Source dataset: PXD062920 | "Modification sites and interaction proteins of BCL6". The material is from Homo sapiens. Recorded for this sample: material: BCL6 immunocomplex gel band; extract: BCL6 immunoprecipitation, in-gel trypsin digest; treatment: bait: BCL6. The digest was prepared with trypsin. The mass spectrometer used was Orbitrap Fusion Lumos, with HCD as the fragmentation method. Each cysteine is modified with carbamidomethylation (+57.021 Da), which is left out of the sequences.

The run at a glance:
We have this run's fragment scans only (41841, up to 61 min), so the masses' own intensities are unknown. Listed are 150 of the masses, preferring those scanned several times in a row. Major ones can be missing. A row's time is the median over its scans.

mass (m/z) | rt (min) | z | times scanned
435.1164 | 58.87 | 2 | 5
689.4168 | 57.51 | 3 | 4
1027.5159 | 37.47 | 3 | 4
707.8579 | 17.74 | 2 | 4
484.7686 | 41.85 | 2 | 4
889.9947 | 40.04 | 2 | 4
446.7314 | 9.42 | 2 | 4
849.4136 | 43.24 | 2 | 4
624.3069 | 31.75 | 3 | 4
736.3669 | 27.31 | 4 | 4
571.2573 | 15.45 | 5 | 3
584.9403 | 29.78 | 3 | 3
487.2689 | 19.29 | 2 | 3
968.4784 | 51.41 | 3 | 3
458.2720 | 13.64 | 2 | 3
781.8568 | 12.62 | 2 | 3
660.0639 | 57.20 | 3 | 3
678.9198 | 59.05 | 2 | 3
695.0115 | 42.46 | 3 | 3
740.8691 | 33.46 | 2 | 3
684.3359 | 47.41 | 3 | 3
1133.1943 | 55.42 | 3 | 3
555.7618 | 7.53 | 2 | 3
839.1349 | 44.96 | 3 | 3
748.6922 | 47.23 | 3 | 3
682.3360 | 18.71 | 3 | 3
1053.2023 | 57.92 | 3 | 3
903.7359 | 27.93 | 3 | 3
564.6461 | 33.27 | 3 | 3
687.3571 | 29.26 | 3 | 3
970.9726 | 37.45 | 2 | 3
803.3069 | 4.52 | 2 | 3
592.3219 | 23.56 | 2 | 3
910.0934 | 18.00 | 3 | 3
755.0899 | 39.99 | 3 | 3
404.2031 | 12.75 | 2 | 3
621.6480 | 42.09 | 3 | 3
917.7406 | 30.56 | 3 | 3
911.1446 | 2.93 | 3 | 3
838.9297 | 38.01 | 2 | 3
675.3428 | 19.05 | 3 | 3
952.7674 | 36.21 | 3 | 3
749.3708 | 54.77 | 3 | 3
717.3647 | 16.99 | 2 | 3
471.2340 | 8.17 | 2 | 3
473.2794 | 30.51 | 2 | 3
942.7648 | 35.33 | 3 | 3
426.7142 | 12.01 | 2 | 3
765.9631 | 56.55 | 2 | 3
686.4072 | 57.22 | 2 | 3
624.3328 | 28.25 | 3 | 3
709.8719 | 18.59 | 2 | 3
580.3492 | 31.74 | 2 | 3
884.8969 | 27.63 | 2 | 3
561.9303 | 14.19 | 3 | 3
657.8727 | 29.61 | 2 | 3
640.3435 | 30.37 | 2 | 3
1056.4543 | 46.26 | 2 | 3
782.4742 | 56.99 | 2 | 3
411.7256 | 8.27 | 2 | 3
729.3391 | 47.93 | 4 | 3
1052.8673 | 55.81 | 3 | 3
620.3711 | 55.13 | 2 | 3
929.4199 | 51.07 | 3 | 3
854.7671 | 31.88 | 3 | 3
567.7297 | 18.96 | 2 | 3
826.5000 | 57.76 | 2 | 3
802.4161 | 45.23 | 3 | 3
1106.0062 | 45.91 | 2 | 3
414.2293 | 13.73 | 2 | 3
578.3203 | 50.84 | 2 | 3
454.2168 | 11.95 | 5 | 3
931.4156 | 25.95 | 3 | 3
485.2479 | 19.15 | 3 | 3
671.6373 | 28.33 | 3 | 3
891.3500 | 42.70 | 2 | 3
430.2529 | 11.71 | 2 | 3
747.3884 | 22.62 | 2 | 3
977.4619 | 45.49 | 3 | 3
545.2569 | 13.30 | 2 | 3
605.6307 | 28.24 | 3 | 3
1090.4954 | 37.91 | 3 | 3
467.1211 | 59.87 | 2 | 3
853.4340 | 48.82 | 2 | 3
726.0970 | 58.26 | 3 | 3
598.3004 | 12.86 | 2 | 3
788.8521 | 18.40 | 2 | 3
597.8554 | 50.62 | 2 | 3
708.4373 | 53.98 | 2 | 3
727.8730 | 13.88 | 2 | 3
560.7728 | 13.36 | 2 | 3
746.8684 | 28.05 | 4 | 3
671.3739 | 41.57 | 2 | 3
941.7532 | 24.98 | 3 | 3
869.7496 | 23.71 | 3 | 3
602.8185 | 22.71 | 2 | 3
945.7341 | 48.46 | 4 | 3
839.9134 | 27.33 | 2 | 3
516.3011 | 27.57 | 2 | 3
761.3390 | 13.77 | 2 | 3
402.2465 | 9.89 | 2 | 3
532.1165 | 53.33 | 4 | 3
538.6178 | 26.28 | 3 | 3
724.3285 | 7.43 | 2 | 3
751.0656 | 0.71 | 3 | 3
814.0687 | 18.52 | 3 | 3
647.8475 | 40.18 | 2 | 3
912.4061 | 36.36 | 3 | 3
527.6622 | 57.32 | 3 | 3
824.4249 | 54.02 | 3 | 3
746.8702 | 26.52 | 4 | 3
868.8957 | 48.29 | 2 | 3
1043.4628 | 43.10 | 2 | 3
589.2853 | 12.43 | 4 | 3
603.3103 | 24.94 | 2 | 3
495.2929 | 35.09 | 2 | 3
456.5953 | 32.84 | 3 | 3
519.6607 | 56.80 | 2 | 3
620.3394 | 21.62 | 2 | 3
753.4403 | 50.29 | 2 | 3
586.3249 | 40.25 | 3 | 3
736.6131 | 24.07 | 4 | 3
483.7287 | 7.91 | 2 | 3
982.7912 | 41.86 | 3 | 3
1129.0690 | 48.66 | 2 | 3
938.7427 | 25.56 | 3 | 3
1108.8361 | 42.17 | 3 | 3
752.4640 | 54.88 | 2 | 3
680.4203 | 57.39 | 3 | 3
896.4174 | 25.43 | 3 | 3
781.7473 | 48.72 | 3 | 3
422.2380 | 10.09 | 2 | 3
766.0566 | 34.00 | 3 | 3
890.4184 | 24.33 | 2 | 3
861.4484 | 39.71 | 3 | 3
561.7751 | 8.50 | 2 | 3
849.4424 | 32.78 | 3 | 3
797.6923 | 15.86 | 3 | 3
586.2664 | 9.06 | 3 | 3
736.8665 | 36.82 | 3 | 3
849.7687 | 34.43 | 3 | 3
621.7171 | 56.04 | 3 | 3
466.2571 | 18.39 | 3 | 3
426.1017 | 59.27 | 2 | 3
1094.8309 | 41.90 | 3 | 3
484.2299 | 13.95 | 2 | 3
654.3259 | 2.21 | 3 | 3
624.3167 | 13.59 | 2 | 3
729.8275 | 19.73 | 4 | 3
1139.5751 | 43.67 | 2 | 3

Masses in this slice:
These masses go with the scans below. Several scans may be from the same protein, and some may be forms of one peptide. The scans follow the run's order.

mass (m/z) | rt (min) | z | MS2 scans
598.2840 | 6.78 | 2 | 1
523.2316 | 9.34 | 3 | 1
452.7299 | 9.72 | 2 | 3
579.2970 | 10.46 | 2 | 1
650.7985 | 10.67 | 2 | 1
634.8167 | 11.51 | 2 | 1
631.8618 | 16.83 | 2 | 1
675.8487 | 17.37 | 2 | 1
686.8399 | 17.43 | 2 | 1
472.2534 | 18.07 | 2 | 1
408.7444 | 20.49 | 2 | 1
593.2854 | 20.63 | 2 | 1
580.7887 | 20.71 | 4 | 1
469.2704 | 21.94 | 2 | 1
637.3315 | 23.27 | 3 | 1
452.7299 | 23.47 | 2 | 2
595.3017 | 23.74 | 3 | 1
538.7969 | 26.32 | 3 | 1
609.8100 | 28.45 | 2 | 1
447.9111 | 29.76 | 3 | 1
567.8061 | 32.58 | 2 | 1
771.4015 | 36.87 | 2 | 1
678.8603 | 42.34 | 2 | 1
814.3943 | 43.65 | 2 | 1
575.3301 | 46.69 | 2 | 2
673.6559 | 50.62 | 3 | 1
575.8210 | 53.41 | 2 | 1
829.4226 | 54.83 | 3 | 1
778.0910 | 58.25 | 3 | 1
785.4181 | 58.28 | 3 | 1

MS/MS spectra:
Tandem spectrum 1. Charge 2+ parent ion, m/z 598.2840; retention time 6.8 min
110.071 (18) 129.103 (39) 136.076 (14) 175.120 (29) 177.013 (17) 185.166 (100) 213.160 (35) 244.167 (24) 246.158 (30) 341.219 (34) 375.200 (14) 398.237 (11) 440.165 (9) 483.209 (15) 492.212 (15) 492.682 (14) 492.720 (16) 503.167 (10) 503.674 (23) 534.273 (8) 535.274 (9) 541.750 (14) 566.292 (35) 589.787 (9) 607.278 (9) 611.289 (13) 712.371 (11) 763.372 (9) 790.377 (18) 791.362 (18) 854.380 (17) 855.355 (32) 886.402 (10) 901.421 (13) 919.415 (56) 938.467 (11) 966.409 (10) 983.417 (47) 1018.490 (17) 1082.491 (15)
Peptide candidates:
1. IVEQDTM[Oxidation]PPK plus a sodium ion in place of a proton (+21.982 Da), site not determined (confidence 0.90)
From: ATP-dependent RNA helicase DDX3X (DDX3X, O00571) (or a close relative)
Fragment annotation:
110.071 (18) [?] 129.103 (39) [y(1)-H2O] 136.076 (14) [?] 175.120 (29) [?] 177.013 (17) [?] 185.166 (100) [a(2)] 213.160 (35) [b(2)] 244.167 (24) [y(2)] 246.158 (30) [?] 341.219 (34) [y(3)] 375.200 (14) [?] 398.237 (11) [?] 440.165 (9) [?] 483.209 (15) [y(8)-H2O++] 492.212 (15) [y(8)++] 492.682 (14) [?] 492.720 (16) [?] 503.167 (10) [?] 503.674 (23) [?] 534.273 (8) [?] 535.274 (9) [?] 541.750 (14) [y(9)++] 566.292 (35) [precursor-CH4SO++] 589.787 (9) [precursor-NH3++] 607.278 (9) [b(5)] 611.289 (13) [?] 712.371 (11) [?] 763.372 (9) [?] 790.377 (18) [y(7)-CH4SO] 791.362 (18) [b(7)-CH4SO] 854.380 (17) [y(7)] 855.355 (32) [b(7)] 886.402 (10) [?] 901.421 (13) [?] 919.415 (56) [y(8)-CH4SO] 938.467 (11) [?] 966.409 (10) [y(8)-NH3] 983.417 (47) [y(8)] 1018.490 (17) [y(9)-CH4SO] 1082.491 (15) [y(9)]

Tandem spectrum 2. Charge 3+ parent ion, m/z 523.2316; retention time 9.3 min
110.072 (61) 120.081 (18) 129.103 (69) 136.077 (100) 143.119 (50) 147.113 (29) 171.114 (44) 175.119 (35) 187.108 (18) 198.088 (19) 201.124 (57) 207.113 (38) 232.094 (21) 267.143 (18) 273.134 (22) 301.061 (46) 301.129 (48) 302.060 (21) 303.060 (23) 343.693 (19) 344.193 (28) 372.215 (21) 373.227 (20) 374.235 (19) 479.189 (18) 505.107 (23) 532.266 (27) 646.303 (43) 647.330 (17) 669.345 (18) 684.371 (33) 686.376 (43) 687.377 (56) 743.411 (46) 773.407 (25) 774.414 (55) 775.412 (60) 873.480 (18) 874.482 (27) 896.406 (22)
Peptide candidates:
1. AYHYHSYNGWNR (confidence 0.90)
From: DnaJ homolog subfamily C member 10 (DNAJC10, Q8IXB1)
Fragment annotation:
110.072 (61) [imm(H)] 120.081 (18) [?] 129.103 (69) [?] 136.077 (100) [imm(Y)] 143.119 (50) [?] 147.113 (29) [?] 171.114 (44) [?] 175.119 (35) [y(1)] 187.108 (18) [?] 198.088 (19) [?] 201.124 (57) [?] 207.113 (38) [a(2)] 232.094 (21) [?] 267.143 (18) [?] 273.134 (22) [?] 301.061 (46) [?] 301.129 (48) [?] 302.060 (21) [?] 303.060 (23) [?] 343.693 (19) [?] 344.193 (28) [?] 372.215 (21) [?] 373.227 (20) [?] 374.235 (19) [?] 479.189 (18) [?] 505.107 (23) [?] 532.266 (27) [y(4)] 646.303 (43) [y(5)] 647.330 (17) [?] 669.345 (18) [?] 684.371 (33) [?] 686.376 (43) [?] 687.377 (56) [?] 743.411 (46) [?] 773.407 (25) [?] 774.414 (55) [?] 775.412 (60) [?] 873.480 (18) [?] 874.482 (27) [?] 896.406 (22) [y(7)]

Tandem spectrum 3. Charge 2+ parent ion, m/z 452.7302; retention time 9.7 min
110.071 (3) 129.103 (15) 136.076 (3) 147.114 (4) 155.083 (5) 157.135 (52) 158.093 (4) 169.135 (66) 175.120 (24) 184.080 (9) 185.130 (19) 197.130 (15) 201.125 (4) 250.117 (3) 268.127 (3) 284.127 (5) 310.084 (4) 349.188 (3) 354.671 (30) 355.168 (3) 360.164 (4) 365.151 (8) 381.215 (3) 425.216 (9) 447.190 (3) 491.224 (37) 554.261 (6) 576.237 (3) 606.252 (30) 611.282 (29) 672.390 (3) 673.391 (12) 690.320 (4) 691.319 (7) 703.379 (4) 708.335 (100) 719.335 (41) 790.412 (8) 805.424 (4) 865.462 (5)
Peptide candidates:
1. PVPGEYSR (confidence 0.90)
Fragment annotation:
110.071 (3) [?] 129.103 (15) [?] 136.076 (3) [imm(Y)] 147.114 (4) [?] 155.083 (5) [int(PG)] 157.135 (52) [?] 158.093 (4) [y(1)-NH3] 169.135 (66) [a(2)] 175.120 (24) [y(1)] 184.080 (9) [?] 185.130 (19) [?] 197.130 (15) [b(2)] 201.125 (4) [?] 250.117 (3) [?] 268.127 (3) [?] 284.127 (5) [int(PGE)] 310.084 (4) [?] 349.188 (3) [?] 354.671 (30) [y(6)++] 355.168 (3) [?] 360.164 (4) [?] 365.151 (8) [?] 381.215 (3) [?] 425.216 (9) [y(3)] 447.190 (3) [int(PGEY)] 491.224 (37) [?] 554.261 (6) [y(4)] 576.237 (3) [?] 606.252 (30) [?] 611.282 (29) [y(5)] 672.390 (3) [?] 673.391 (12) [?] 690.320 (4) [y(6)-H2O] 691.319 (7) [?] 703.379 (4) [?] 708.335 (100) [y(6)] 719.335 (41) [?] 790.412 (8) [?] 805.424 (4) [?] 865.462 (5) [?]

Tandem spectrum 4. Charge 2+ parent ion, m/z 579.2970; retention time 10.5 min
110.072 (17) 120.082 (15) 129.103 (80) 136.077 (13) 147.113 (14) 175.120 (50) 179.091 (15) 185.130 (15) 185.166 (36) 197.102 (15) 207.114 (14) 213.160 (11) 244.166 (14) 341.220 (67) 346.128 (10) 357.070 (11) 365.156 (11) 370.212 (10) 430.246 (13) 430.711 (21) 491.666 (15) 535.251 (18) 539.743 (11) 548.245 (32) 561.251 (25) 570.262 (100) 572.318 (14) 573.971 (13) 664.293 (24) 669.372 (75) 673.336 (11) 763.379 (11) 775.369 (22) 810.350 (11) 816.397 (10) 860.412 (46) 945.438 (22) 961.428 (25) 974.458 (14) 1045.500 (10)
Compared with scan 1, this peptide measures about 37.97 Da lighter. Shared peaks include scan 1's b(2), y(2) and y(3). Moved by the same mass: scan 1's y(7) to 816.397, y(8) to 945.438.
Peptide candidates:
1. IVEQDTMPPK (confidence 0.99)
From: ATP-dependent RNA helicase DDX3X (DDX3X, O00571) (or a close relative)
Fragment annotation:
110.072 (17) [?] 120.082 (15) [?] 129.103 (80) [y(1)-H2O] 136.077 (13) [?] 147.113 (14) [y(1)] 175.120 (50) [?] 179.091 (15) [?] 185.130 (15) [?] 185.166 (36) [a(2)] 197.102 (15) [?] 207.114 (14) [?] 213.160 (11) [b(2)] 244.166 (14) [y(2)] 341.220 (67) [y(3)] 346.128 (10) [?] 357.070 (11) [?] 365.156 (11) [?] 370.212 (10) [?] 430.246 (13) [?] 430.711 (21) [?] 491.666 (15) [?] 535.251 (18) [?] 539.743 (11) [?] 548.245 (32) [?] 561.251 (25) [?] 570.262 (100) [?] 572.318 (14) [?] 573.971 (13) [?] 664.293 (24) [?] 669.372 (75) [?] 673.336 (11) [?] 763.379 (11) [?] 775.369 (22) [?] 810.350 (11) [?] 816.397 (10) [y(7)] 860.412 (46) [?] 945.438 (22) [y(8)] 961.428 (25) [?] 974.458 (14) [?] 1045.500 (10) [?]

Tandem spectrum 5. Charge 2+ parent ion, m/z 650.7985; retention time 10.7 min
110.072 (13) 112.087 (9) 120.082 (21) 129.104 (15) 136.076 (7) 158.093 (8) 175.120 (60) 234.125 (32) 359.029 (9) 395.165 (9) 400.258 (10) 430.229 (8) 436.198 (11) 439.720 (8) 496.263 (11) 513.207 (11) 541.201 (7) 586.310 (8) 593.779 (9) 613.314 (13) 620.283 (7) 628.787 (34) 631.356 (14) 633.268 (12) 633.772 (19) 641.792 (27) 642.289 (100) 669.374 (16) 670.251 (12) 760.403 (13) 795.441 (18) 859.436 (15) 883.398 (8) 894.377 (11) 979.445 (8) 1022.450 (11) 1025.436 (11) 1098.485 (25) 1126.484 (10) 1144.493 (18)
Peptide candidates:
1. NFQEEQINTR and a sodium ion in place of a proton (+21.982 Da), position not fixed by the fragments (confidence 0.90)
From: DnaJ homolog subfamily C member 10 (DNAJC10, Q8IXB1)
Fragment annotation:
110.072 (13) [?] 112.087 (9) [imm(R-NH3)] 120.082 (21) [imm(F)] 129.104 (15) [?] 136.076 (7) [?] 158.093 (8) [y(1)-NH3] 175.120 (60) [y(1)] 234.125 (32) [a(2)] 359.029 (9) [?] 395.165 (9) [?] 400.258 (10) [?] 430.229 (8) [?] 436.198 (11) [?] 439.720 (8) [?] 496.263 (11) [?] 513.207 (11) [a(4)] 541.201 (7) [b(4)] 586.310 (8) [?] 593.779 (9) [y(9)++] 613.314 (13) [?] 620.283 (7) [?] 628.787 (34) [?] 631.356 (14) [y(5)] 633.268 (12) [?] 633.772 (19) [?] 641.792 (27) [precursor-H2O++] 642.289 (100) [precursor-NH3++] 669.374 (16) [?] 670.251 (12) [b(5)] 760.403 (13) [y(6)] 795.441 (18) [?] 859.436 (15) [?] 883.398 (8) [?] 894.377 (11) [?] 979.445 (8) [?] 1022.450 (11) [y(8)-NH3] 1025.436 (11) [b(8)] 1098.485 (25) [a(9)] 1126.484 (10) [b(9)] 1144.493 (18) [?]

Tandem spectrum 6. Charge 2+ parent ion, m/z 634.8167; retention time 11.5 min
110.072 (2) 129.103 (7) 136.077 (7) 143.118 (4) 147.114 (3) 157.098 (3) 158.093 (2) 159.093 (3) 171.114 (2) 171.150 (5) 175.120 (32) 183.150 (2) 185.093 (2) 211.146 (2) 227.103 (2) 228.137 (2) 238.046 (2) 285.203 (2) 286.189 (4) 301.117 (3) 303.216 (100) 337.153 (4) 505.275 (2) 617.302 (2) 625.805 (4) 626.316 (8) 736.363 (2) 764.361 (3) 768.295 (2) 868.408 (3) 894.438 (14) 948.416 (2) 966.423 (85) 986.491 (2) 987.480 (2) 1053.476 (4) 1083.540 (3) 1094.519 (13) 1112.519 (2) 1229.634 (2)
Peptide candidates: unassigned

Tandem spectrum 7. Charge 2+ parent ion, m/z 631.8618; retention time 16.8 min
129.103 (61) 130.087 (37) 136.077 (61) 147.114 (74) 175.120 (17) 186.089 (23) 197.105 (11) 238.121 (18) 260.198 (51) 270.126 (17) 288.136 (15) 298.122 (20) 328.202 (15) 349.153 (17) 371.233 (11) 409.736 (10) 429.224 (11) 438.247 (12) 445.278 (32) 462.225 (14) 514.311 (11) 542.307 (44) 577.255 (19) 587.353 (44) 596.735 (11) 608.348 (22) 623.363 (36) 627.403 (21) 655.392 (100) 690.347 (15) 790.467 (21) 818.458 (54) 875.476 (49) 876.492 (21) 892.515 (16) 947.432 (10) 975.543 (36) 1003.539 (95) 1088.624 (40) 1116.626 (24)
Peptide candidates:
1. RASNLLYGQLK (confidence 0.99)
From: DnaJ homolog subfamily C member 10 (DNAJC10, Q8IXB1)
Fragment annotation:
129.103 (61) [y(1)-H2O] 130.087 (37) [y(1)-NH3] 136.077 (61) [imm(Y)] 147.114 (74) [y(1)] 175.120 (17) [?] 186.089 (23) [int(GQ)] 197.105 (11) [?] 238.121 (18) [?] 260.198 (51) [y(2)] 270.126 (17) [?] 288.136 (15) [?] 298.122 (20) [?] 328.202 (15) [b(6)++] 349.153 (17) [int(YGQ)] 371.233 (11) [y(3)-NH3] 409.736 (10) [b(7)++] 429.224 (11) [b(4)] 438.247 (12) [b(8)++] 445.278 (32) [y(4)] 462.225 (14) [?] 514.311 (11) [a(5)] 542.307 (44) [b(5)] 577.255 (19) [?] 587.353 (44) [?] 596.735 (11) [?] 608.348 (22) [y(5)] 623.363 (36) [precursor-NH3++] 627.403 (21) [?] 655.392 (100) [b(6)] 690.347 (15) [?] 790.467 (21) [a(7)] 818.458 (54) [b(7)] 875.476 (49) [b(8)] 876.492 (21) [?] 892.515 (16) [?] 947.432 (10) [?] 975.543 (36) [a(9)] 1003.539 (95) [b(9)] 1088.624 (40) [y(10)-H2O] 1116.626 (24) [b(10)]

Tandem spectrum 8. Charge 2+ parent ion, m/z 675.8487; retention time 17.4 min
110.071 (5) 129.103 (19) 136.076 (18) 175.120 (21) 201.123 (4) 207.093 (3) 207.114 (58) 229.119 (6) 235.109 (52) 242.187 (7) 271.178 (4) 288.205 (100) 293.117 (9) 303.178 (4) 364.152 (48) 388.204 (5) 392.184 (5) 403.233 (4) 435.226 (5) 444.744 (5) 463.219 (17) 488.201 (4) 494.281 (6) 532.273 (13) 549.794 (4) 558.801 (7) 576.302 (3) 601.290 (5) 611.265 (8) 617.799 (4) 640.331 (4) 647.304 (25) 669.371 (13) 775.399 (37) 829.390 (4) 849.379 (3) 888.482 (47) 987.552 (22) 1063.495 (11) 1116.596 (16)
Peptide candidates:
1. AYEVLKDEDLR (confidence 0.99)
From: DnaJ homolog subfamily C member 10 (DNAJC10, Q8IXB1)
Fragment annotation:
110.071 (5) [?] 129.103 (19) [?] 136.076 (18) [imm(Y)] 175.120 (21) [y(1)] 201.123 (4) [int(EV-CO)] 207.093 (3) [?] 207.114 (58) [a(2)] 229.119 (6) [int(EV)] 235.109 (52) [b(2)] 242.187 (7) [int(LK)] 271.178 (4) [y(2)-NH3] 288.205 (100) [y(2)] 293.117 (9) [int(YE)] 303.178 (4) [?] 364.152 (48) [b(3)] 388.204 (5) [y(6)++] 392.184 (5) [int(YEV)] 403.233 (4) [y(3)] 435.226 (5) [a(4)] 444.744 (5) [y(7)++] 463.219 (17) [b(4)] 488.201 (4) [int(KDED)] 494.281 (6) [y(8)++] 532.273 (13) [y(4)] 549.794 (4) [y(9)-H2O++] 558.801 (7) [y(9)++] 576.302 (3) [b(5)] 601.290 (5) [?] 611.265 (8) [?] 617.799 (4) [?] 640.331 (4) [y(10)++] 647.304 (25) [y(5)] 669.371 (13) [?] 775.399 (37) [y(6)] 829.390 (4) [?] 849.379 (3) [?] 888.482 (47) [y(7)] 987.552 (22) [y(8)] 1063.495 (11) [b(9)] 1116.596 (16) [y(9)]

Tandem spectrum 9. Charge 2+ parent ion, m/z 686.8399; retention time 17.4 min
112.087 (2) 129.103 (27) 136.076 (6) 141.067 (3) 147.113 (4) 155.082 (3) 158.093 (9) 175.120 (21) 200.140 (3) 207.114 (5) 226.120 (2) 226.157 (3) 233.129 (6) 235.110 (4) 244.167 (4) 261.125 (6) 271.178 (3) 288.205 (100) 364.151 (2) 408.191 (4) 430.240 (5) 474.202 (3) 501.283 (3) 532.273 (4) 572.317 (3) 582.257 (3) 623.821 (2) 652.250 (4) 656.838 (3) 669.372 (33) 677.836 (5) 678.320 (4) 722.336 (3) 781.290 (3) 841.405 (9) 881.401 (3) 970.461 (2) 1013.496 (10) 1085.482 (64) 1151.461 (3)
Relative to scan 8, the neutral mass is about 21.98 Da heavier. The peaks in common include that scan's b(2), b(3), y(1), y(2) and y(4). Moved by the same mass: that scan's b(9) to 1085.482.
Peptide candidates:
1. AYEVLKDEDLR + a sodium ion in place of a proton (+21.982 Da) (site open) (confidence 0.90)
From: DnaJ homolog subfamily C member 10 (DNAJC10, Q8IXB1)
Fragment annotation:
112.087 (2) [imm(R-NH3)] 129.103 (27) [?] 136.076 (6) [imm(Y)] 141.067 (3) [?] 147.113 (4) [?] 155.082 (3) [?] 158.093 (9) [y(1)-NH3] 175.120 (21) [y(1)] 200.140 (3) [?] 207.114 (5) [a(2)] 226.120 (2) [?] 226.157 (3) [?] 233.129 (6) [?] 235.110 (4) [b(2)] 244.167 (4) [?] 261.125 (6) [?] 271.178 (3) [y(2)-NH3] 288.205 (100) [y(2)] 364.151 (2) [b(3)] 408.191 (4) [?] 430.240 (5) [?] 474.202 (3) [?] 501.283 (3) [?] 532.273 (4) [y(4)] 572.317 (3) [?] 582.257 (3) [?] 623.821 (2) [?] 652.250 (4) [y(5)-NH3] 656.838 (3) [?] 669.372 (33) [?] 677.836 (5) [precursor-H2O++] 678.320 (4) [precursor-NH3++] 722.336 (3) [?] 781.290 (3) [?] 841.405 (9) [b(7)] 881.401 (3) [?] 970.461 (2) [b(8)] 1013.496 (10) [?] 1085.482 (64) [b(9)] 1151.461 (3) [?]

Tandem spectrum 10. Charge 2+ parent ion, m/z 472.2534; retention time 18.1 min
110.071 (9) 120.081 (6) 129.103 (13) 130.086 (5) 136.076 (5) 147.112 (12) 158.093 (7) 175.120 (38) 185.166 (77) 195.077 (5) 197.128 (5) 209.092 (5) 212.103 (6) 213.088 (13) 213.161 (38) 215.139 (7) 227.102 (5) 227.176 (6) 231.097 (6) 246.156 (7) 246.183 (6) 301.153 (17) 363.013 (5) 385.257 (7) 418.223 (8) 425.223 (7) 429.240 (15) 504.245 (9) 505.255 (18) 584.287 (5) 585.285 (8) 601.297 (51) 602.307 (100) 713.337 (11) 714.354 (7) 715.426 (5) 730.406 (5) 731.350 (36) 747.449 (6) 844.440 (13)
Peptide candidates:
1. VLEPSGWR (confidence 0.99)
From: SHC SH2 domain-binding protein 1 (SHCBP1, Q8NEM2)
Fragment annotation:
110.071 (9) [?] 120.081 (6) [?] 129.103 (13) [?] 130.086 (5) [?] 136.076 (5) [?] 147.112 (12) [?] 158.093 (7) [y(1)-NH3] 175.120 (38) [y(1)] 185.166 (77) [a(2)] 195.077 (5) [?] 197.128 (5) [?] 209.092 (5) [?] 212.103 (6) [?] 213.088 (13) [?] 213.161 (38) [b(2)] 215.139 (7) [?] 227.102 (5) [?] 227.176 (6) [?] 231.097 (6) [?] 246.156 (7) [?] 246.183 (6) [?] 301.153 (17) [?] 363.013 (5) [?] 385.257 (7) [?] 418.223 (8) [y(3)] 425.223 (7) [?] 429.240 (15) [?] 504.245 (9) [?] 505.255 (18) [y(4)] 584.287 (5) [?] 585.285 (8) [y(5)-NH3] 601.297 (51) [?] 602.307 (100) [y(5)] 713.337 (11) [y(6)-H2O] 714.354 (7) [?] 715.426 (5) [?] 730.406 (5) [?] 731.350 (36) [y(6)] 747.449 (6) [?] 844.440 (13) [y(7)]

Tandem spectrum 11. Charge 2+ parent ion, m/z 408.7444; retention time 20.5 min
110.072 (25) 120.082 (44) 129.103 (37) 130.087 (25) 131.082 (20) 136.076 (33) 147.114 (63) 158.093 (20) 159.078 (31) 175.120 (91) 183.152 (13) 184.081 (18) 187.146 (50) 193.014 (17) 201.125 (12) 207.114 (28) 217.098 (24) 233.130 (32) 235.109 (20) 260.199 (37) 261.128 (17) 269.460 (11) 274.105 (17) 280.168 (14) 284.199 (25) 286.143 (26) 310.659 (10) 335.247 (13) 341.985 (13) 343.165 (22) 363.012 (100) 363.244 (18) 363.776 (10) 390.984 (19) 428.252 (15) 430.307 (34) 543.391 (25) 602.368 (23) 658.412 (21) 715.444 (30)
Peptide candidates:
1. TGEVVAIK (confidence 0.45)
2. TGEVVALK (confidence 0.45)
Leucine and isoleucine cannot be told apart here.
From: Cyclin-dependent kinase 2 (CDK2, P24941) (or a close relative)
Fragment annotation (top candidate):
110.072 (25) [?] 120.082 (44) [?] 129.103 (37) [y(1)-H2O] 130.087 (25) [y(1)-NH3] 131.082 (20) [a(2)] 136.076 (33) [?] 147.114 (63) [y(1)] 158.093 (20) [?] 159.078 (31) [b(2)] 175.120 (91) [?] 183.152 (13) [?] 184.081 (18) [?] 187.146 (50) [?] 193.014 (17) [?] 201.125 (12) [?] 207.114 (28) [?] 217.098 (24) [?] 233.130 (32) [?] 235.109 (20) [?] 260.199 (37) [y(2)] 261.128 (17) [?] 269.460 (11) [?] 274.105 (17) [?] 280.168 (14) [?] 284.199 (25) [int(VAI)] 286.143 (26) [int(GEV)] 310.659 (10) [?] 335.247 (13) [?] 341.985 (13) [?] 343.165 (22) [?] 363.012 (100) [?] 363.244 (18) [?] 363.776 (10) [?] 390.984 (19) [?] 428.252 (15) [?] 430.307 (34) [y(4)] 543.391 (25) [?] 602.368 (23) [?] 658.412 (21) [y(6)] 715.444 (30) [y(7)]

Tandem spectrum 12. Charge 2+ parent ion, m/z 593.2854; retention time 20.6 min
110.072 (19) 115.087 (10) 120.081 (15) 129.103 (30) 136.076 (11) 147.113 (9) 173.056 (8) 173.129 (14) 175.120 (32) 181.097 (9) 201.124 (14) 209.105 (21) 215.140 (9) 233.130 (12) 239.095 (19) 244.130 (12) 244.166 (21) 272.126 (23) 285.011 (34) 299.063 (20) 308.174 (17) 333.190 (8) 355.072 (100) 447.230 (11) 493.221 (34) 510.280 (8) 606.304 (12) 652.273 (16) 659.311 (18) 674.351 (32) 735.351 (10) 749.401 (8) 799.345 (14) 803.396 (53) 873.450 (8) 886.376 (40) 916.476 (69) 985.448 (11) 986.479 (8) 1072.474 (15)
Peptide candidates:
1. ISVSFTESCR (confidence 0.90)
From: Microprocessor complex subunit DGCR8 (DGCR8, Q8WYQ5)
Fragment annotation:
110.072 (19) [?] 115.087 (10) [?] 120.081 (15) [imm(F)] 129.103 (30) [?] 136.076 (11) [?] 147.113 (9) [?] 173.056 (8) [?] 173.129 (14) [a(2)] 175.120 (32) [y(1)] 181.097 (9) [?] 201.124 (14) [b(2)] 209.105 (21) [?] 215.140 (9) [?] 233.130 (12) [?] 239.095 (19) [?] 244.130 (12) [?] 244.166 (21) [?] 272.126 (23) [?] 285.011 (34) [?] 299.063 (20) [?] 308.174 (17) [?] 333.190 (8) [?] 355.072 (100) [?] 447.230 (11) [?] 493.221 (34) [y(8)++] 510.280 (8) [?] 606.304 (12) [?] 652.273 (16) [y(5)] 659.311 (18) [?] 674.351 (32) [?] 735.351 (10) [?] 749.401 (8) [?] 799.345 (14) [y(6)] 803.396 (53) [?] 873.450 (8) [?] 886.376 (40) [y(7)] 916.476 (69) [?] 985.448 (11) [y(8)] 986.479 (8) [?] 1072.474 (15) [y(9)]

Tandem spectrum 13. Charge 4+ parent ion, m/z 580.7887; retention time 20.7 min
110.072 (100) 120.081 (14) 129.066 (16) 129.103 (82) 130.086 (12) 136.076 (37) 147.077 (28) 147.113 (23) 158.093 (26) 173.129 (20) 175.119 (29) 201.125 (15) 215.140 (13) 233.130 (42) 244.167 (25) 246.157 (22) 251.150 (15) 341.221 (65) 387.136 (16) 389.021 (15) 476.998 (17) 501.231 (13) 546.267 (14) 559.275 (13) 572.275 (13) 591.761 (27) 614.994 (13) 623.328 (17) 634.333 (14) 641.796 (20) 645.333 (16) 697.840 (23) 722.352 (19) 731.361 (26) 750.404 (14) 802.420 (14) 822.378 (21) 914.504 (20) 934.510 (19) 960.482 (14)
Peptide candidates: unknown

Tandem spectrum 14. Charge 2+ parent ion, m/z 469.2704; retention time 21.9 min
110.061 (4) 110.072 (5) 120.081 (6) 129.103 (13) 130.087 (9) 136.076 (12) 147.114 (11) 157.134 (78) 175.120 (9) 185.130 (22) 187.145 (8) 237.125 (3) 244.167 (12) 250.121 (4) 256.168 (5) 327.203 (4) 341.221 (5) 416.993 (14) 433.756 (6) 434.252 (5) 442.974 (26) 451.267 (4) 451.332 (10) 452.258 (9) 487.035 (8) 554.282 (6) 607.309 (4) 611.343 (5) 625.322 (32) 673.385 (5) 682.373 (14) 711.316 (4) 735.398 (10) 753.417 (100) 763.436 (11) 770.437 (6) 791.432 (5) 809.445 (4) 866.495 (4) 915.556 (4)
Peptide candidates:
1. AIAALISEK + a sodium ion in place of a proton (+21.982 Da) (site open) (confidence 0.90)
From: DnaJ homolog subfamily C member 10 (DNAJC10, Q8IXB1)
Fragment annotation:
110.061 (4) [?] 110.072 (5) [?] 120.081 (6) [?] 129.103 (13) [y(1)-H2O] 130.087 (9) [y(1)-NH3] 136.076 (12) [?] 147.114 (11) [y(1)] 157.134 (78) [a(2)] 175.120 (9) [?] 185.130 (22) [b(2)] 187.145 (8) [?] 237.125 (3) [?] 244.167 (12) [?] 250.121 (4) [?] 256.168 (5) [b(3)] 327.203 (4) [b(4)] 341.221 (5) [?] 416.993 (14) [?] 433.756 (6) [y(8)++] 434.252 (5) [?] 442.974 (26) [?] 451.267 (4) [?] 451.332 (10) [?] 452.258 (9) [?] 487.035 (8) [?] 554.282 (6) [?] 607.309 (4) [?] 611.343 (5) [y(5)] 625.322 (32) [?] 673.385 (5) [?] 682.373 (14) [y(6)] 711.316 (4) [?] 735.398 (10) [y(7)-H2O] 753.417 (100) [y(7)] 763.436 (11) [a(8)] 770.437 (6) [?] 791.432 (5) [b(8)] 809.445 (4) [?] 866.495 (4) [y(8)] 915.556 (4) [?]

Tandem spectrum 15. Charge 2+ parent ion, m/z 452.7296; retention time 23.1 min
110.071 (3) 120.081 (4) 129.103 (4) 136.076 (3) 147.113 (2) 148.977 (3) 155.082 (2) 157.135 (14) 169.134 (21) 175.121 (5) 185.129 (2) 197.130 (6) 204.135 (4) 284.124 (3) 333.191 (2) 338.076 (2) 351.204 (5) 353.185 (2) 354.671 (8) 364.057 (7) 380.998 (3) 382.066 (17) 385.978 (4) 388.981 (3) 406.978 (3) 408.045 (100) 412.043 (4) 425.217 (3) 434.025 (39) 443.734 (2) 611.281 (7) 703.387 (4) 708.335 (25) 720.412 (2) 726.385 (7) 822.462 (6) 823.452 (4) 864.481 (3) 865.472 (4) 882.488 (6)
Peptide candidates:
1. PVNNEFGK (confidence 0.85)
2. PVPGEYSR (confidence 0.05)
The evidence is split between these peptides.
From: Zinc finger protein 184 (ZNF184, Q99676)
Fragment annotation (top candidate):
110.071 (3) [?] 120.081 (4) [imm(F)] 129.103 (4) [y(1)-H2O] 136.076 (3) [?] 147.113 (2) [y(1)] 148.977 (3) [?] 155.082 (2) [?] 157.135 (14) [?] 169.134 (21) [a(2)] 175.121 (5) [?] 185.129 (2) [?] 197.130 (6) [b(2)] 204.135 (4) [y(2)] 284.124 (3) [?] 333.191 (2) [?] 338.076 (2) [?] 351.204 (5) [y(3)] 353.185 (2) [?] 354.671 (8) [y(6)++] 364.057 (7) [?] 380.998 (3) [?] 382.066 (17) [?] 385.978 (4) [?] 388.981 (3) [?] 406.978 (3) [?] 408.045 (100) [?] 412.043 (4) [?] 425.217 (3) [b(4)] 434.025 (39) [?] 443.734 (2) [?] 611.281 (7) [?] 703.387 (4) [?] 708.335 (25) [y(6)] 720.412 (2) [?] 726.385 (7) [?] 822.462 (6) [?] 823.452 (4) [?] 864.481 (3) [?] 865.472 (4) [?] 882.488 (6) [?]

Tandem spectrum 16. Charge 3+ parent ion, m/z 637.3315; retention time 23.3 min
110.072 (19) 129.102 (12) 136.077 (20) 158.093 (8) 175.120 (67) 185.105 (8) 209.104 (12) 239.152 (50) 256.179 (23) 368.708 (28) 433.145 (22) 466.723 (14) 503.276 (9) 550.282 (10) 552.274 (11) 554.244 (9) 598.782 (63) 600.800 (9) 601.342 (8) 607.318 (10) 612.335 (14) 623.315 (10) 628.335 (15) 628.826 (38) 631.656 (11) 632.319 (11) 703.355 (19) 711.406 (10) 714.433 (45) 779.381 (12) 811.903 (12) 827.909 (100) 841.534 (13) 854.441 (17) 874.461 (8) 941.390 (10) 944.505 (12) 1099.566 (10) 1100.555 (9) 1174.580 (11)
Peptide candidates:
1. VRPCVVYGGADIGQQIR + a sodium ion in place of a proton (+21.982 Da) (site open) (confidence 0.90)
From: ATP-dependent RNA helicase DDX3X (DDX3X, O00571) (or a close relative)
Fragment annotation:
110.072 (19) [?] 129.102 (12) [?] 136.077 (20) [imm(Y)] 158.093 (8) [y(1)-NH3] 175.120 (67) [y(1)] 185.105 (8) [?] 209.104 (12) [?] 239.152 (50) [b(2)-NH3] 256.179 (23) [b(2)] 368.708 (28) [?] 433.145 (22) [?] 466.723 (14) [?] 503.276 (9) [?] 550.282 (10) [?] 552.274 (11) [y(15)+++] 554.244 (9) [?] 598.782 (63) [b(11)++] 600.800 (9) [?] 601.342 (8) [y(5)] 607.318 (10) [?] 612.335 (14) [b(5)] 623.315 (10) [?] 628.335 (15) [?] 628.826 (38) [?] 631.656 (11) [precursor-NH3+++] 632.319 (11) [?] 703.355 (19) [?] 711.406 (10) [b(6)] 714.433 (45) [y(6)] 779.381 (12) [y(14)++] 811.903 (12) [b(15)++] 827.909 (100) [y(15)++] 841.534 (13) [?] 854.441 (17) [?] 874.461 (8) [b(7)] 941.390 (10) [?] 944.505 (12) [?] 1099.566 (10) [?] 1100.555 (9) [?] 1174.580 (11) [?]

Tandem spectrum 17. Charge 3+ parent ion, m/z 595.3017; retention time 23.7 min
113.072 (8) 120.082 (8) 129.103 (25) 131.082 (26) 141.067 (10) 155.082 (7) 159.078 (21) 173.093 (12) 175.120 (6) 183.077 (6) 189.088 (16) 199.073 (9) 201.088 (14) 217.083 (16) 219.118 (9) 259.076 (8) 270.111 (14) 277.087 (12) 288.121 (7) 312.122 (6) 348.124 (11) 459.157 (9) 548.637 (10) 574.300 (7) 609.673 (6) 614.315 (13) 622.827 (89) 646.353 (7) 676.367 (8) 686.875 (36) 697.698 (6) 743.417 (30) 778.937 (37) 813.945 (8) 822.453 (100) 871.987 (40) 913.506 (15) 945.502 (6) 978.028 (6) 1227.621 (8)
Peptide candidates: none found

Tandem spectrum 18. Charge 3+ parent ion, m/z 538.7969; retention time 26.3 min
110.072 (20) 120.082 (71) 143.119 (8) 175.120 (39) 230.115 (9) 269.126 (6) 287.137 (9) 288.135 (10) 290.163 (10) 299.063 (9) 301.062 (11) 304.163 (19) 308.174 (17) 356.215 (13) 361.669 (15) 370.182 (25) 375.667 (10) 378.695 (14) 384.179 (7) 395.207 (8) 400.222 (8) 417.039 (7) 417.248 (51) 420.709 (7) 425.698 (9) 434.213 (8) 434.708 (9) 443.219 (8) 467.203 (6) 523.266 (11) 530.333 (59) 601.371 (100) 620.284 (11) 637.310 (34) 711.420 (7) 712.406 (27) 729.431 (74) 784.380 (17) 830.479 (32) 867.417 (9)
Peptide candidates: no reliable match
A peptide near this m/z would explain some peaks: GLHSQNFTQALLER [z=3] - 175.120: y(1); 304.163: y(2); 308.174: b(3); 417.248: y(3); 523.266: b(5); 530.333: y(4); 601.371: y(5)

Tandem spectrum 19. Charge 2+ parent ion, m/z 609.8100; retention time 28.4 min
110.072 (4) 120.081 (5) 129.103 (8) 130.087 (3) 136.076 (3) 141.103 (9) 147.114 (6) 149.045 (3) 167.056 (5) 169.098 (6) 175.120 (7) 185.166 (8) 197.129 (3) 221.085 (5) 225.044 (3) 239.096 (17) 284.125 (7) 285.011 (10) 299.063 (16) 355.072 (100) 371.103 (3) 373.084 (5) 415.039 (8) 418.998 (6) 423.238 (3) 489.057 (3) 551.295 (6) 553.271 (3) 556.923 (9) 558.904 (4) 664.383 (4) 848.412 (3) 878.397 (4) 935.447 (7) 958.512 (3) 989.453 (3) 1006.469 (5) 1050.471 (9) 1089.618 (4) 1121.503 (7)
Peptide candidates:
1. LVQAFQFTDK with a sodium ion in place of a proton (+21.982 Da); the site is not settled (confidence 0.40)
From: Peroxiredoxin-1 (PRDX1, Q06830), if the peptide is right
Fragment annotation:
110.072 (4) [?] 120.081 (5) [imm(F)] 129.103 (8) [y(1)-H2O] 130.087 (3) [y(1)-NH3] 136.076 (3) [?] 141.103 (9) [?] 147.114 (6) [y(1)] 149.045 (3) [?] 167.056 (5) [?] 169.098 (6) [?] 175.120 (7) [?] 185.166 (8) [a(2)] 197.129 (3) [?] 221.085 (5) [?] 225.044 (3) [?] 239.096 (17) [?] 284.125 (7) [y(2)] 285.011 (10) [?] 299.063 (16) [?] 355.072 (100) [?] 371.103 (3) [?] 373.084 (5) [?] 415.039 (8) [?] 418.998 (6) [?] 423.238 (3) [?] 489.057 (3) [?] 551.295 (6) [?] 553.271 (3) [y(9)++] 556.923 (9) [?] 558.904 (4) [?] 664.383 (4) [?] 848.412 (3) [?] 878.397 (4) [?] 935.447 (7) [?] 958.512 (3) [?] 989.453 (3) [?] 1006.469 (5) [y(8)] 1050.471 (9) [?] 1089.618 (4) [?] 1121.503 (7) [?]

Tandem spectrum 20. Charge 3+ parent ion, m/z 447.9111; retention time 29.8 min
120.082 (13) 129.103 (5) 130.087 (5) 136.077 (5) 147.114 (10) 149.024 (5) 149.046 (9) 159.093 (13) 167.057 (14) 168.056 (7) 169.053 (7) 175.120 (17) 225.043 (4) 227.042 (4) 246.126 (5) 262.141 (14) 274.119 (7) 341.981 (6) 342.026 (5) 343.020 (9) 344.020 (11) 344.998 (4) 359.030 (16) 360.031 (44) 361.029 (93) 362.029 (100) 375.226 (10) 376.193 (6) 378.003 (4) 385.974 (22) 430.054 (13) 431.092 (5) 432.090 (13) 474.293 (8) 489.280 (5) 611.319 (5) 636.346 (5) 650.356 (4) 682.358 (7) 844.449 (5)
Peptide candidates: unidentified

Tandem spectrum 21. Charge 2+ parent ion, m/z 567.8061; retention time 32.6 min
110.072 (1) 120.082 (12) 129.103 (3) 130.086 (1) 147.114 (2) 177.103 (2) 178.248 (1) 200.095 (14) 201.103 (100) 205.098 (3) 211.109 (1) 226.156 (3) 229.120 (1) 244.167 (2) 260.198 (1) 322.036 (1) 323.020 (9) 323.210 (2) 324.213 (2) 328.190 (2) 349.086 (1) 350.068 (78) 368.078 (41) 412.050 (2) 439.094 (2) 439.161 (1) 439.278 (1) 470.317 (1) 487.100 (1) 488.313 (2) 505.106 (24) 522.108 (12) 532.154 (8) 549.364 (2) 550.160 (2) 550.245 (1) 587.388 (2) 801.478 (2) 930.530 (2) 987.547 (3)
Peptide candidates:
1. FGEDVVEVIK (confidence 0.90)
From: Dedicator of cytokinesis protein 7 (DOCK7, Q96N67)
Fragment annotation:
110.072 (1) [?] 120.082 (12) [imm(F)] 129.103 (3) [y(1)-H2O] 130.086 (1) [y(1)-NH3] 147.114 (2) [y(1)] 177.103 (2) [a(2)] 178.248 (1) [?] 200.095 (14) [?] 201.103 (100) [?] 205.098 (3) [b(2)] 211.109 (1) [?] 226.156 (3) [?] 229.120 (1) [?] 244.167 (2) [?] 260.198 (1) [y(2)] 322.036 (1) [?] 323.020 (9) [?] 323.210 (2) [?] 324.213 (2) [?] 328.190 (2) [?] 349.086 (1) [?] 350.068 (78) [?] 368.078 (41) [?] 412.050 (2) [?] 439.094 (2) [?] 439.161 (1) [?] 439.278 (1) [?] 470.317 (1) [?] 487.100 (1) [?] 488.313 (2) [y(4)] 505.106 (24) [?] 522.108 (12) [?] 532.154 (8) [?] 549.364 (2) [?] 550.160 (2) [?] 550.245 (1) [?] 587.388 (2) [y(5)] 801.478 (2) [y(7)] 930.530 (2) [y(8)] 987.547 (3) [y(9)]

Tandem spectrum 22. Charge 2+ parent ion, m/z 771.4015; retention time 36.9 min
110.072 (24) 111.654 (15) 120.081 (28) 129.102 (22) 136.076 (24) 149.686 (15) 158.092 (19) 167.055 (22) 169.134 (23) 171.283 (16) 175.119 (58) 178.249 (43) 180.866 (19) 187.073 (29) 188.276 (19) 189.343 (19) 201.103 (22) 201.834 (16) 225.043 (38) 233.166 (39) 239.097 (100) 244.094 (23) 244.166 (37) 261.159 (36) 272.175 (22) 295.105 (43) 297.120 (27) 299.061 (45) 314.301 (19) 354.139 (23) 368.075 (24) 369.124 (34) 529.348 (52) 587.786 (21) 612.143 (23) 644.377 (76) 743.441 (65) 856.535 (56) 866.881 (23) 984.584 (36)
Peptide candidates:
1. EGAGGGEQLVDQLIR (confidence 0.99)
From: F-box/WD repeat-containing protein 8 (FBXW8, Q8N3Y1)
Fragment annotation:
110.072 (24) [?] 111.654 (15) [?] 120.081 (28) [?] 129.102 (22) [?] 136.076 (24) [?] 149.686 (15) [?] 158.092 (19) [y(1)-NH3] 167.055 (22) [?] 169.134 (23) [?] 171.283 (16) [?] 175.119 (58) [y(1)] 178.249 (43) [?] 180.866 (19) [?] 187.073 (29) [b(2)] 188.276 (19) [?] 189.343 (19) [?] 201.103 (22) [?] 201.834 (16) [?] 225.043 (38) [?] 233.166 (39) [?] 239.097 (100) [?] 244.094 (23) [int(GGE)] 244.166 (37) [?] 261.159 (36) [?] 272.175 (22) [?] 295.105 (43) [?] 297.120 (27) [b(4)-H2O] 299.061 (45) [?] 314.301 (19) [?] 354.139 (23) [b(5)-H2O] 368.075 (24) [?] 369.124 (34) [?] 529.348 (52) [y(4)] 587.786 (21) [?] 612.143 (23) [?] 644.377 (76) [y(5)] 743.441 (65) [y(6)] 856.535 (56) [y(7)] 866.881 (23) [?] 984.584 (36) [y(8)]

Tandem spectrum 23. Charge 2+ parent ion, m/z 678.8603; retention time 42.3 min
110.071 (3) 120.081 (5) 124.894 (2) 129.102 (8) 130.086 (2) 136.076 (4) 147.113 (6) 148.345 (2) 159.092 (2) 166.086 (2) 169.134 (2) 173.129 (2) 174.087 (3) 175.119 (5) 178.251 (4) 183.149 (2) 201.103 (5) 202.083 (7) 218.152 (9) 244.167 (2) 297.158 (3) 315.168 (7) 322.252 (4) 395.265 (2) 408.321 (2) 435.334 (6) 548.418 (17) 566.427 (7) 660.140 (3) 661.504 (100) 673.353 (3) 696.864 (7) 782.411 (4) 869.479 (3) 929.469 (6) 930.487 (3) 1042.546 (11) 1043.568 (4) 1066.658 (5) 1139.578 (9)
Peptide candidates:
1. NSILFLNSLDAK plus a sodium ion in place of a proton (+21.982 Da), site not determined (confidence 0.90)
From: DnaJ homolog subfamily C member 10 (DNAJC10, Q8IXB1)
Fragment annotation:
110.071 (3) [?] 120.081 (5) [imm(F)] 124.894 (2) [?] 129.102 (8) [y(1)-H2O] 130.086 (2) [y(1)-NH3] 136.076 (4) [?] 147.113 (6) [y(1)] 148.345 (2) [?] 159.092 (2) [?] 166.086 (2) [?] 169.134 (2) [?] 173.129 (2) [?] 174.087 (3) [a(2)] 175.119 (5) [?] 178.251 (4) [?] 183.149 (2) [?] 201.103 (5) [?] 202.083 (7) [b(2)] 218.152 (9) [y(2)] 244.167 (2) [?] 297.158 (3) [b(3)-H2O] 315.168 (7) [b(3)] 322.252 (4) [?] 395.265 (2) [?] 408.321 (2) [?] 435.334 (6) [?] 548.418 (17) [?] 566.427 (7) [?] 660.140 (3) [?] 661.504 (100) [?] 673.353 (3) [?] 696.864 (7) [?] 782.411 (4) [y(7)] 869.479 (3) [?] 929.469 (6) [y(8)] 930.487 (3) [?] 1042.546 (11) [y(9)] 1043.568 (4) [?] 1066.658 (5) [?] 1139.578 (9) [b(10)]

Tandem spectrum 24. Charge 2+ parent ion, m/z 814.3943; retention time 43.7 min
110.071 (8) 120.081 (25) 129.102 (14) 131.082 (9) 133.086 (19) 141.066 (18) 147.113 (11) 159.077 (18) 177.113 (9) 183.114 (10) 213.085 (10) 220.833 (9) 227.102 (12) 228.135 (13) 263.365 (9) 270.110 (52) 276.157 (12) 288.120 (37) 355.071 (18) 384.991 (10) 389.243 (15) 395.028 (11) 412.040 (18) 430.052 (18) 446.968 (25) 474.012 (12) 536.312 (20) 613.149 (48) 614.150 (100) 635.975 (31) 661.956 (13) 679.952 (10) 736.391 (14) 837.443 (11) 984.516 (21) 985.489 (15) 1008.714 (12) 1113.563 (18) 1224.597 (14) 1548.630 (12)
Peptide candidates:
1. ASEVQEFTAEFLEK (confidence 0.99)
From: SHC SH2 domain-binding protein 1 (SHCBP1, Q8NEM2)
Fragment annotation:
110.071 (8) [?] 120.081 (25) [imm(F)] 129.102 (14) [y(1)-H2O] 131.082 (9) [a(2)] 133.086 (19) [?] 141.066 (18) [b(2)-H2O] 147.113 (11) [y(1)] 159.077 (18) [b(2)] 177.113 (9) [?] 183.114 (10) [?] 213.085 (10) [?] 220.833 (9) [?] 227.102 (12) [?] 228.135 (13) [?] 263.365 (9) [?] 270.110 (52) [b(3)-H2O] 276.157 (12) [y(2)] 288.120 (37) [b(3)] 355.071 (18) [?] 384.991 (10) [?] 389.243 (15) [y(3)] 395.028 (11) [?] 412.040 (18) [?] 430.052 (18) [?] 446.968 (25) [?] 474.012 (12) [?] 536.312 (20) [y(4)] 613.149 (48) [?] 614.150 (100) [?] 635.975 (31) [?] 661.956 (13) [?] 679.952 (10) [?] 736.391 (14) [y(6)] 837.443 (11) [y(7)] 984.516 (21) [y(8)] 985.489 (15) [?] 1008.714 (12) [?] 1113.563 (18) [y(9)] 1224.597 (14) [y(10)-NH3] 1548.630 (12) [?]

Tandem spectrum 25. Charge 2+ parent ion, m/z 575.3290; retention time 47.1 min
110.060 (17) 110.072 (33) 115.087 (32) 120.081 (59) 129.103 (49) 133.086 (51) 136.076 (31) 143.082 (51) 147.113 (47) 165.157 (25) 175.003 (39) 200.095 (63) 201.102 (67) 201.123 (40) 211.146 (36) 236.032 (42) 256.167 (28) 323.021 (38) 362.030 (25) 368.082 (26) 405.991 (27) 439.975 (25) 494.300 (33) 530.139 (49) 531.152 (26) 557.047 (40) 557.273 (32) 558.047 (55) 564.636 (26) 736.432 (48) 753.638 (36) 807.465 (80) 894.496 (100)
Peptide candidates:
1. AALSALESFLK (confidence 0.99)
From: DNA-dependent protein kinase catalytic subunit (PRKDC, P78527)
Fragment annotation:
110.060 (17) [?] 110.072 (33) [?] 115.087 (32) [a(2)] 120.081 (59) [imm(F)] 129.103 (49) [y(1)-H2O] 133.086 (51) [?] 136.076 (31) [?] 143.082 (51) [b(2)] 147.113 (47) [y(1)] 165.157 (25) [?] 175.003 (39) [?] 200.095 (63) [?] 201.102 (67) [?] 201.123 (40) [?] 211.146 (36) [?] 236.032 (42) [?] 256.167 (28) [b(3)] 323.021 (38) [?] 362.030 (25) [?] 368.082 (26) [?] 405.991 (27) [?] 439.975 (25) [?] 494.300 (33) [y(4)] 530.139 (49) [?] 531.152 (26) [?] 557.047 (40) [?] 557.273 (32) [?] 558.047 (55) [?] 564.636 (26) [?] 736.432 (48) [y(6)] 753.638 (36) [?] 807.465 (80) [y(7)] 894.496 (100) [y(8)]

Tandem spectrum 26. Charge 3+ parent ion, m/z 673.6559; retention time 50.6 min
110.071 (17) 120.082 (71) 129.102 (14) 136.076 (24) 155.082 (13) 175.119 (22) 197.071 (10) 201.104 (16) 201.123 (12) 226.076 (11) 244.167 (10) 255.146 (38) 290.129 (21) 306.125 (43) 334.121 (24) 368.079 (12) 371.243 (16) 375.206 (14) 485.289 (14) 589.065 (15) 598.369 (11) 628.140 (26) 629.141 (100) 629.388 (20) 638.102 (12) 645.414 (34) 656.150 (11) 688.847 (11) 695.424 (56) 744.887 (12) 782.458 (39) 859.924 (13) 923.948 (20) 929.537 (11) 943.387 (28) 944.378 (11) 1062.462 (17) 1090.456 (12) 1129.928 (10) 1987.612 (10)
Peptide candidates:
1. ATENDIYNFFSPLNPVR plus a sodium ion in place of a proton (+21.982 Da), site not determined (confidence 0.90)
From: Heterogeneous nuclear ribonucleoprotein F (HNRNPF, P52597) (or a close relative)
Fragment annotation:
110.071 (17) [?] 120.082 (71) [imm(F)] 129.102 (14) [?] 136.076 (24) [imm(Y)] 155.082 (13) [b(2)-H2O] 175.119 (22) [y(1)] 197.071 (10) [?] 201.104 (16) [?] 201.123 (12) [?] 226.076 (11) [?] 244.167 (10) [?] 255.146 (38) [?] 290.129 (21) [?] 306.125 (43) [?] 334.121 (24) [?] 368.079 (12) [?] 371.243 (16) [y(3)] 375.206 (14) [?] 485.289 (14) [y(4)] 589.065 (15) [?] 598.369 (11) [y(5)] 628.140 (26) [?] 629.141 (100) [?] 629.388 (20) [?] 638.102 (12) [?] 645.414 (34) [?] 656.150 (11) [?] 688.847 (11) [?] 695.424 (56) [y(6)] 744.887 (12) [?] 782.458 (39) [y(7)] 859.924 (13) [?] 923.948 (20) [y(15)++] 929.537 (11) [y(8)] 943.387 (28) [b(8)] 944.378 (11) [?] 1062.462 (17) [a(9)] 1090.456 (12) [b(9)] 1129.928 (10) [?] 1987.612 (10) [?]

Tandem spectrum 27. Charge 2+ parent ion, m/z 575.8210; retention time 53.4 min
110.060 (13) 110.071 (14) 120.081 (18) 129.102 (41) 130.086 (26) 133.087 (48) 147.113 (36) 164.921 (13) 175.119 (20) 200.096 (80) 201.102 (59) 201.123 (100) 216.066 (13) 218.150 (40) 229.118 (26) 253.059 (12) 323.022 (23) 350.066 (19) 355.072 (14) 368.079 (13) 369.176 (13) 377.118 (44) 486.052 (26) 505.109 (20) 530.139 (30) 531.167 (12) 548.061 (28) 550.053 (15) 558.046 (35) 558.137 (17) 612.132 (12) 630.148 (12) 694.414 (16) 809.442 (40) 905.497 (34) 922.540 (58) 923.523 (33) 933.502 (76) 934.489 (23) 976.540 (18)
Peptide candidates:
1. DLLDLLVEAK with a sodium ion in place of a proton (+21.982 Da); the site is not settled (confidence 0.90)
From: ATP-dependent RNA helicase DDX3X (DDX3X, O00571) (or a close relative)
Fragment annotation:
110.060 (13) [?] 110.071 (14) [?] 120.081 (18) [?] 129.102 (41) [y(1)-H2O] 130.086 (26) [y(1)-NH3] 133.087 (48) [?] 147.113 (36) [y(1)] 164.921 (13) [?] 175.119 (20) [?] 200.096 (80) [?] 201.102 (59) [?] 201.123 (100) [a(2)] 216.066 (13) [?] 218.150 (40) [y(2)] 229.118 (26) [b(2)] 253.059 (12) [?] 323.022 (23) [?] 350.066 (19) [?] 355.072 (14) [?] 368.079 (13) [?] 369.176 (13) [y(3)] 377.118 (44) [?] 486.052 (26) [?] 505.109 (20) [?] 530.139 (30) [?] 531.167 (12) [?] 548.061 (28) [?] 550.053 (15) [?] 558.046 (35) [?] 558.137 (17) [?] 612.132 (12) [?] 630.148 (12) [?] 694.414 (16) [y(6)] 809.442 (40) [y(7)] 905.497 (34) [y(8)-NH3] 922.540 (58) [y(8)] 923.523 (33) [?] 933.502 (76) [b(8)] 934.489 (23) [?] 976.540 (18) [?]

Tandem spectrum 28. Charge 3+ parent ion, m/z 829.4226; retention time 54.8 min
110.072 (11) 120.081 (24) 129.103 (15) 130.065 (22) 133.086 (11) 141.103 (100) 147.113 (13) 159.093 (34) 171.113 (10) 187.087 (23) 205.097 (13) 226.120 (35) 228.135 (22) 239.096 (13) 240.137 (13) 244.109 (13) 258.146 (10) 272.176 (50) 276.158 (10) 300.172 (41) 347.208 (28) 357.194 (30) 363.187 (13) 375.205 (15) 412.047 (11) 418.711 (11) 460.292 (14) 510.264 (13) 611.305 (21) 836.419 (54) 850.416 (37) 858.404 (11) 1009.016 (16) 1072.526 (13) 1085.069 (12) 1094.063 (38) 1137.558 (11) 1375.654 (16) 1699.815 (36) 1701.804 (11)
Peptide candidates:
1. IWGLGFLPQVSTDLTPQTFSEK and a sodium ion in place of a proton (+21.982 Da), position not fixed by the fragments (confidence 0.90)
From: DnaJ homolog subfamily C member 10 (DNAJC10, Q8IXB1)
Fragment annotation:
110.072 (11) [?] 120.081 (24) [imm(F)] 129.103 (15) [y(1)-H2O] 130.065 (22) [?] 133.086 (11) [?] 141.103 (100) [?] 147.113 (13) [y(1)] 159.093 (34) [imm(W)] 171.113 (10) [int(GL)] 187.087 (23) [?] 205.097 (13) [int(GF)] 226.120 (35) [int(PQ)] 228.135 (22) [int(QV)] 239.096 (13) [?] 240.137 (13) [?] 244.109 (13) [int(WG)] 258.146 (10) [y(2)-H2O] 272.176 (50) [a(2)] 276.158 (10) [y(2)] 300.172 (41) [b(2)] 347.208 (28) [?] 357.194 (30) [b(3)] 363.187 (13) [y(3)] 375.205 (15) [int(GLGF)] 412.047 (11) [?] 418.711 (11) [y(7)++] 460.292 (14) [?] 510.264 (13) [y(4)] 611.305 (21) [y(5)] 836.419 (54) [y(7)] 850.416 (37) [y(15)++] 858.404 (11) [?] 1009.016 (16) [y(18)++] 1072.526 (13) [?] 1085.069 (12) [y(20)-H2O++] 1094.063 (38) [y(20)++] 1137.558 (11) [?] 1375.654 (16) [y(12)] 1699.815 (36) [y(15)] 1701.804 (11) [?]

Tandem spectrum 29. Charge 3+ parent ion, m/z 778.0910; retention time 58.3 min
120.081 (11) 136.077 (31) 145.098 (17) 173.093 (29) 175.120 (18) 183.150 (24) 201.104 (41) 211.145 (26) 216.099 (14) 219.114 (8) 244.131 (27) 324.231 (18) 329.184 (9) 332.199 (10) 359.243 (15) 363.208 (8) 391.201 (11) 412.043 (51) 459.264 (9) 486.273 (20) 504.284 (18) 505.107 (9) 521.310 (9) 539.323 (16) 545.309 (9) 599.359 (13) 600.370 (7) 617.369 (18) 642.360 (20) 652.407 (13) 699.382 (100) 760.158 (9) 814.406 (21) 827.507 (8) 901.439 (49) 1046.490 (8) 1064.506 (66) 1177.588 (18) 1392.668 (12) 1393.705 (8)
Peptide candidates:
1. TAAFLLPILSQIYSDGPGEALR (confidence 0.99)
From: ATP-dependent RNA helicase DDX3X (DDX3X, O00571)
Fragment annotation:
120.081 (11) [imm(F)] 136.077 (31) [imm(Y)] 145.098 (17) [a(2)] 173.093 (29) [b(2)] 175.120 (18) [y(1)] 183.150 (24) [int(LP-CO)] 201.104 (41) [?] 211.145 (26) [int(LP)] 216.099 (14) [int(SQ)] 219.114 (8) [int(AF)] 244.131 (27) [b(3)] 324.231 (18) [int(LLP)] 329.184 (9) [int(LSQ)] 332.199 (10) [int(AFL)] 359.243 (15) [y(3)] 363.208 (8) [a(4)] 391.201 (11) [b(4)] 412.043 (51) [?] 459.264 (9) [?] 486.273 (20) [b(5)-H2O] 504.284 (18) [b(5)] 505.107 (9) [?] 521.310 (9) [?] 539.323 (16) [int(PILSQ)] 545.309 (9) [y(5)] 599.359 (13) [b(6)-H2O] 600.370 (7) [?] 617.369 (18) [b(6)] 642.360 (20) [y(6)] 652.407 (13) [int(PILSQI)] 699.382 (100) [y(7)] 760.158 (9) [?] 814.406 (21) [y(8)] 827.507 (8) [b(8)] 901.439 (49) [y(9)] 1046.490 (8) [y(10)-H2O] 1064.506 (66) [y(10)] 1177.588 (18) [y(11)] 1392.668 (12) [?] 1393.705 (8) [?]

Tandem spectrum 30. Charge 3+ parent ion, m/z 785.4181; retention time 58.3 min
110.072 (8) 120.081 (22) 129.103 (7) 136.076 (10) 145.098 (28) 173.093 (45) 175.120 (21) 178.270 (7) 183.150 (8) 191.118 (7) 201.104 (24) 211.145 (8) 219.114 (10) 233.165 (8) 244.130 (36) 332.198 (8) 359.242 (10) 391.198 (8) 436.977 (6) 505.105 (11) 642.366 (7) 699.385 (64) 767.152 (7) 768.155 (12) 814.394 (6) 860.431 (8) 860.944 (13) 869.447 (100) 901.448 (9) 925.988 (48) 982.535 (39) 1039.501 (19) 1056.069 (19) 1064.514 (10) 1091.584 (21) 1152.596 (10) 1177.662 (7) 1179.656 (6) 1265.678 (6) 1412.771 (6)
Peptide candidates: unidentified

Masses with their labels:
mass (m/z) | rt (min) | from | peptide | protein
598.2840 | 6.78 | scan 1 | IVEQDTM[Oxidation]PPK plus a sodium ion in place of a proton (+21.982 Da), site not determined | DDX3X (or a close relative)
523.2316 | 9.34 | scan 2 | AYHYHSYNGWNR | DNAJC10
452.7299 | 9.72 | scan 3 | PVPGEYSR | -
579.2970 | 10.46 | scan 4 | IVEQDTMPPK | DDX3X (or a close relative)
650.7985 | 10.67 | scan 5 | NFQEEQINTR, carrying a sodium ion in place of a proton (+21.982 Da) at an undetermined site | DNAJC10
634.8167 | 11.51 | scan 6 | unknown | -
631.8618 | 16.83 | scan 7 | RASNLLYGQLK | DNAJC10
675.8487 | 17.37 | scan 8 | AYEVLKDEDLR | DNAJC10
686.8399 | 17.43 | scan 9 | AYEVLKDEDLR with a sodium ion in place of a proton (+21.982 Da) (unlocalised) | DNAJC10
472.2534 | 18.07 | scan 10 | VLEPSGWR | SHCBP1
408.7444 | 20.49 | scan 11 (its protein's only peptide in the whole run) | TGEVVAIK (I or L uncertain) | CDK2 (or a close relative) (rests on one peptide)
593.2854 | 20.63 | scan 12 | ISVSFTESCR | DGCR8
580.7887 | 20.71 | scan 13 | unknown | -
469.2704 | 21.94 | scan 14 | AIAALISEK with a sodium ion in place of a proton (+21.982 Da); the site is not settled | DNAJC10
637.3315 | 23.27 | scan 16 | VRPCVVYGGADIGQQIR with a sodium ion in place of a proton (+21.982 Da); the site is not settled | DDX3X (or a close relative)
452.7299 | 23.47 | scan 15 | PVNNEFGK | ZNF184
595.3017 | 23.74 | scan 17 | unknown | -
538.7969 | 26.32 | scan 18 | unknown | -
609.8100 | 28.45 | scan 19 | LVQAFQFTDK + a sodium ion in place of a proton (+21.982 Da) (site open) (only a guess) | PRDX1, if the peptide is right
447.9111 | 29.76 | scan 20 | unknown | -
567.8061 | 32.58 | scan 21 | FGEDVVEVIK | DOCK7
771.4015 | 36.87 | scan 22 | EGAGGGEQLVDQLIR | FBXW8
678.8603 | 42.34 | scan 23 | NSILFLNSLDAK with a sodium ion in place of a proton (+21.982 Da) (unlocalised) | DNAJC10
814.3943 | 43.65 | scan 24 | ASEVQEFTAEFLEK | SHCBP1
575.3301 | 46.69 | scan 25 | AALSALESFLK | PRKDC
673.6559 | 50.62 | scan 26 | ATENDIYNFFSPLNPVR + a sodium ion in place of a proton (+21.982 Da) (site open) | HNRNPF (or a close relative)
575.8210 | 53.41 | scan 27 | DLLDLLVEAK, carrying a sodium ion in place of a proton (+21.982 Da) at an undetermined site | DDX3X (or a close relative)
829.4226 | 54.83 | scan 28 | IWGLGFLPQVSTDLTPQTFSEK plus a sodium ion in place of a proton (+21.982 Da), site not determined | DNAJC10
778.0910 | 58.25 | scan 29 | TAAFLLPILSQIYSDGPGEALR | DDX3X
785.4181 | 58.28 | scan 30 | unknown | -

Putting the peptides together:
- Scans 1, 4, 16, 27 and 29: 4 peptides of ATP-dependent RNA helicase DDX3X (DDX3X, O00571). These scans cover residues 231-252, 295-311, 364-373 and 555-564 of its 662 residues. 3 of the peptides could also come from a close relative.
- Scans 2, 5, 7, 8, 9, 14, 23 and 28: 7 peptides of DnaJ homolog subfamily C member 10 (DNAJC10, Q8IXB1). These scans cover residues 83-93, 326-337, 492-502, 644-655, 662-683, 757-766 and 770-778 of its 793 residues.
- Scans 10 and 24: 2 peptides of SHC SH2 domain-binding protein 1 (SHCBP1, Q8NEM2). These scans cover residues 95-116 of its 672 residues.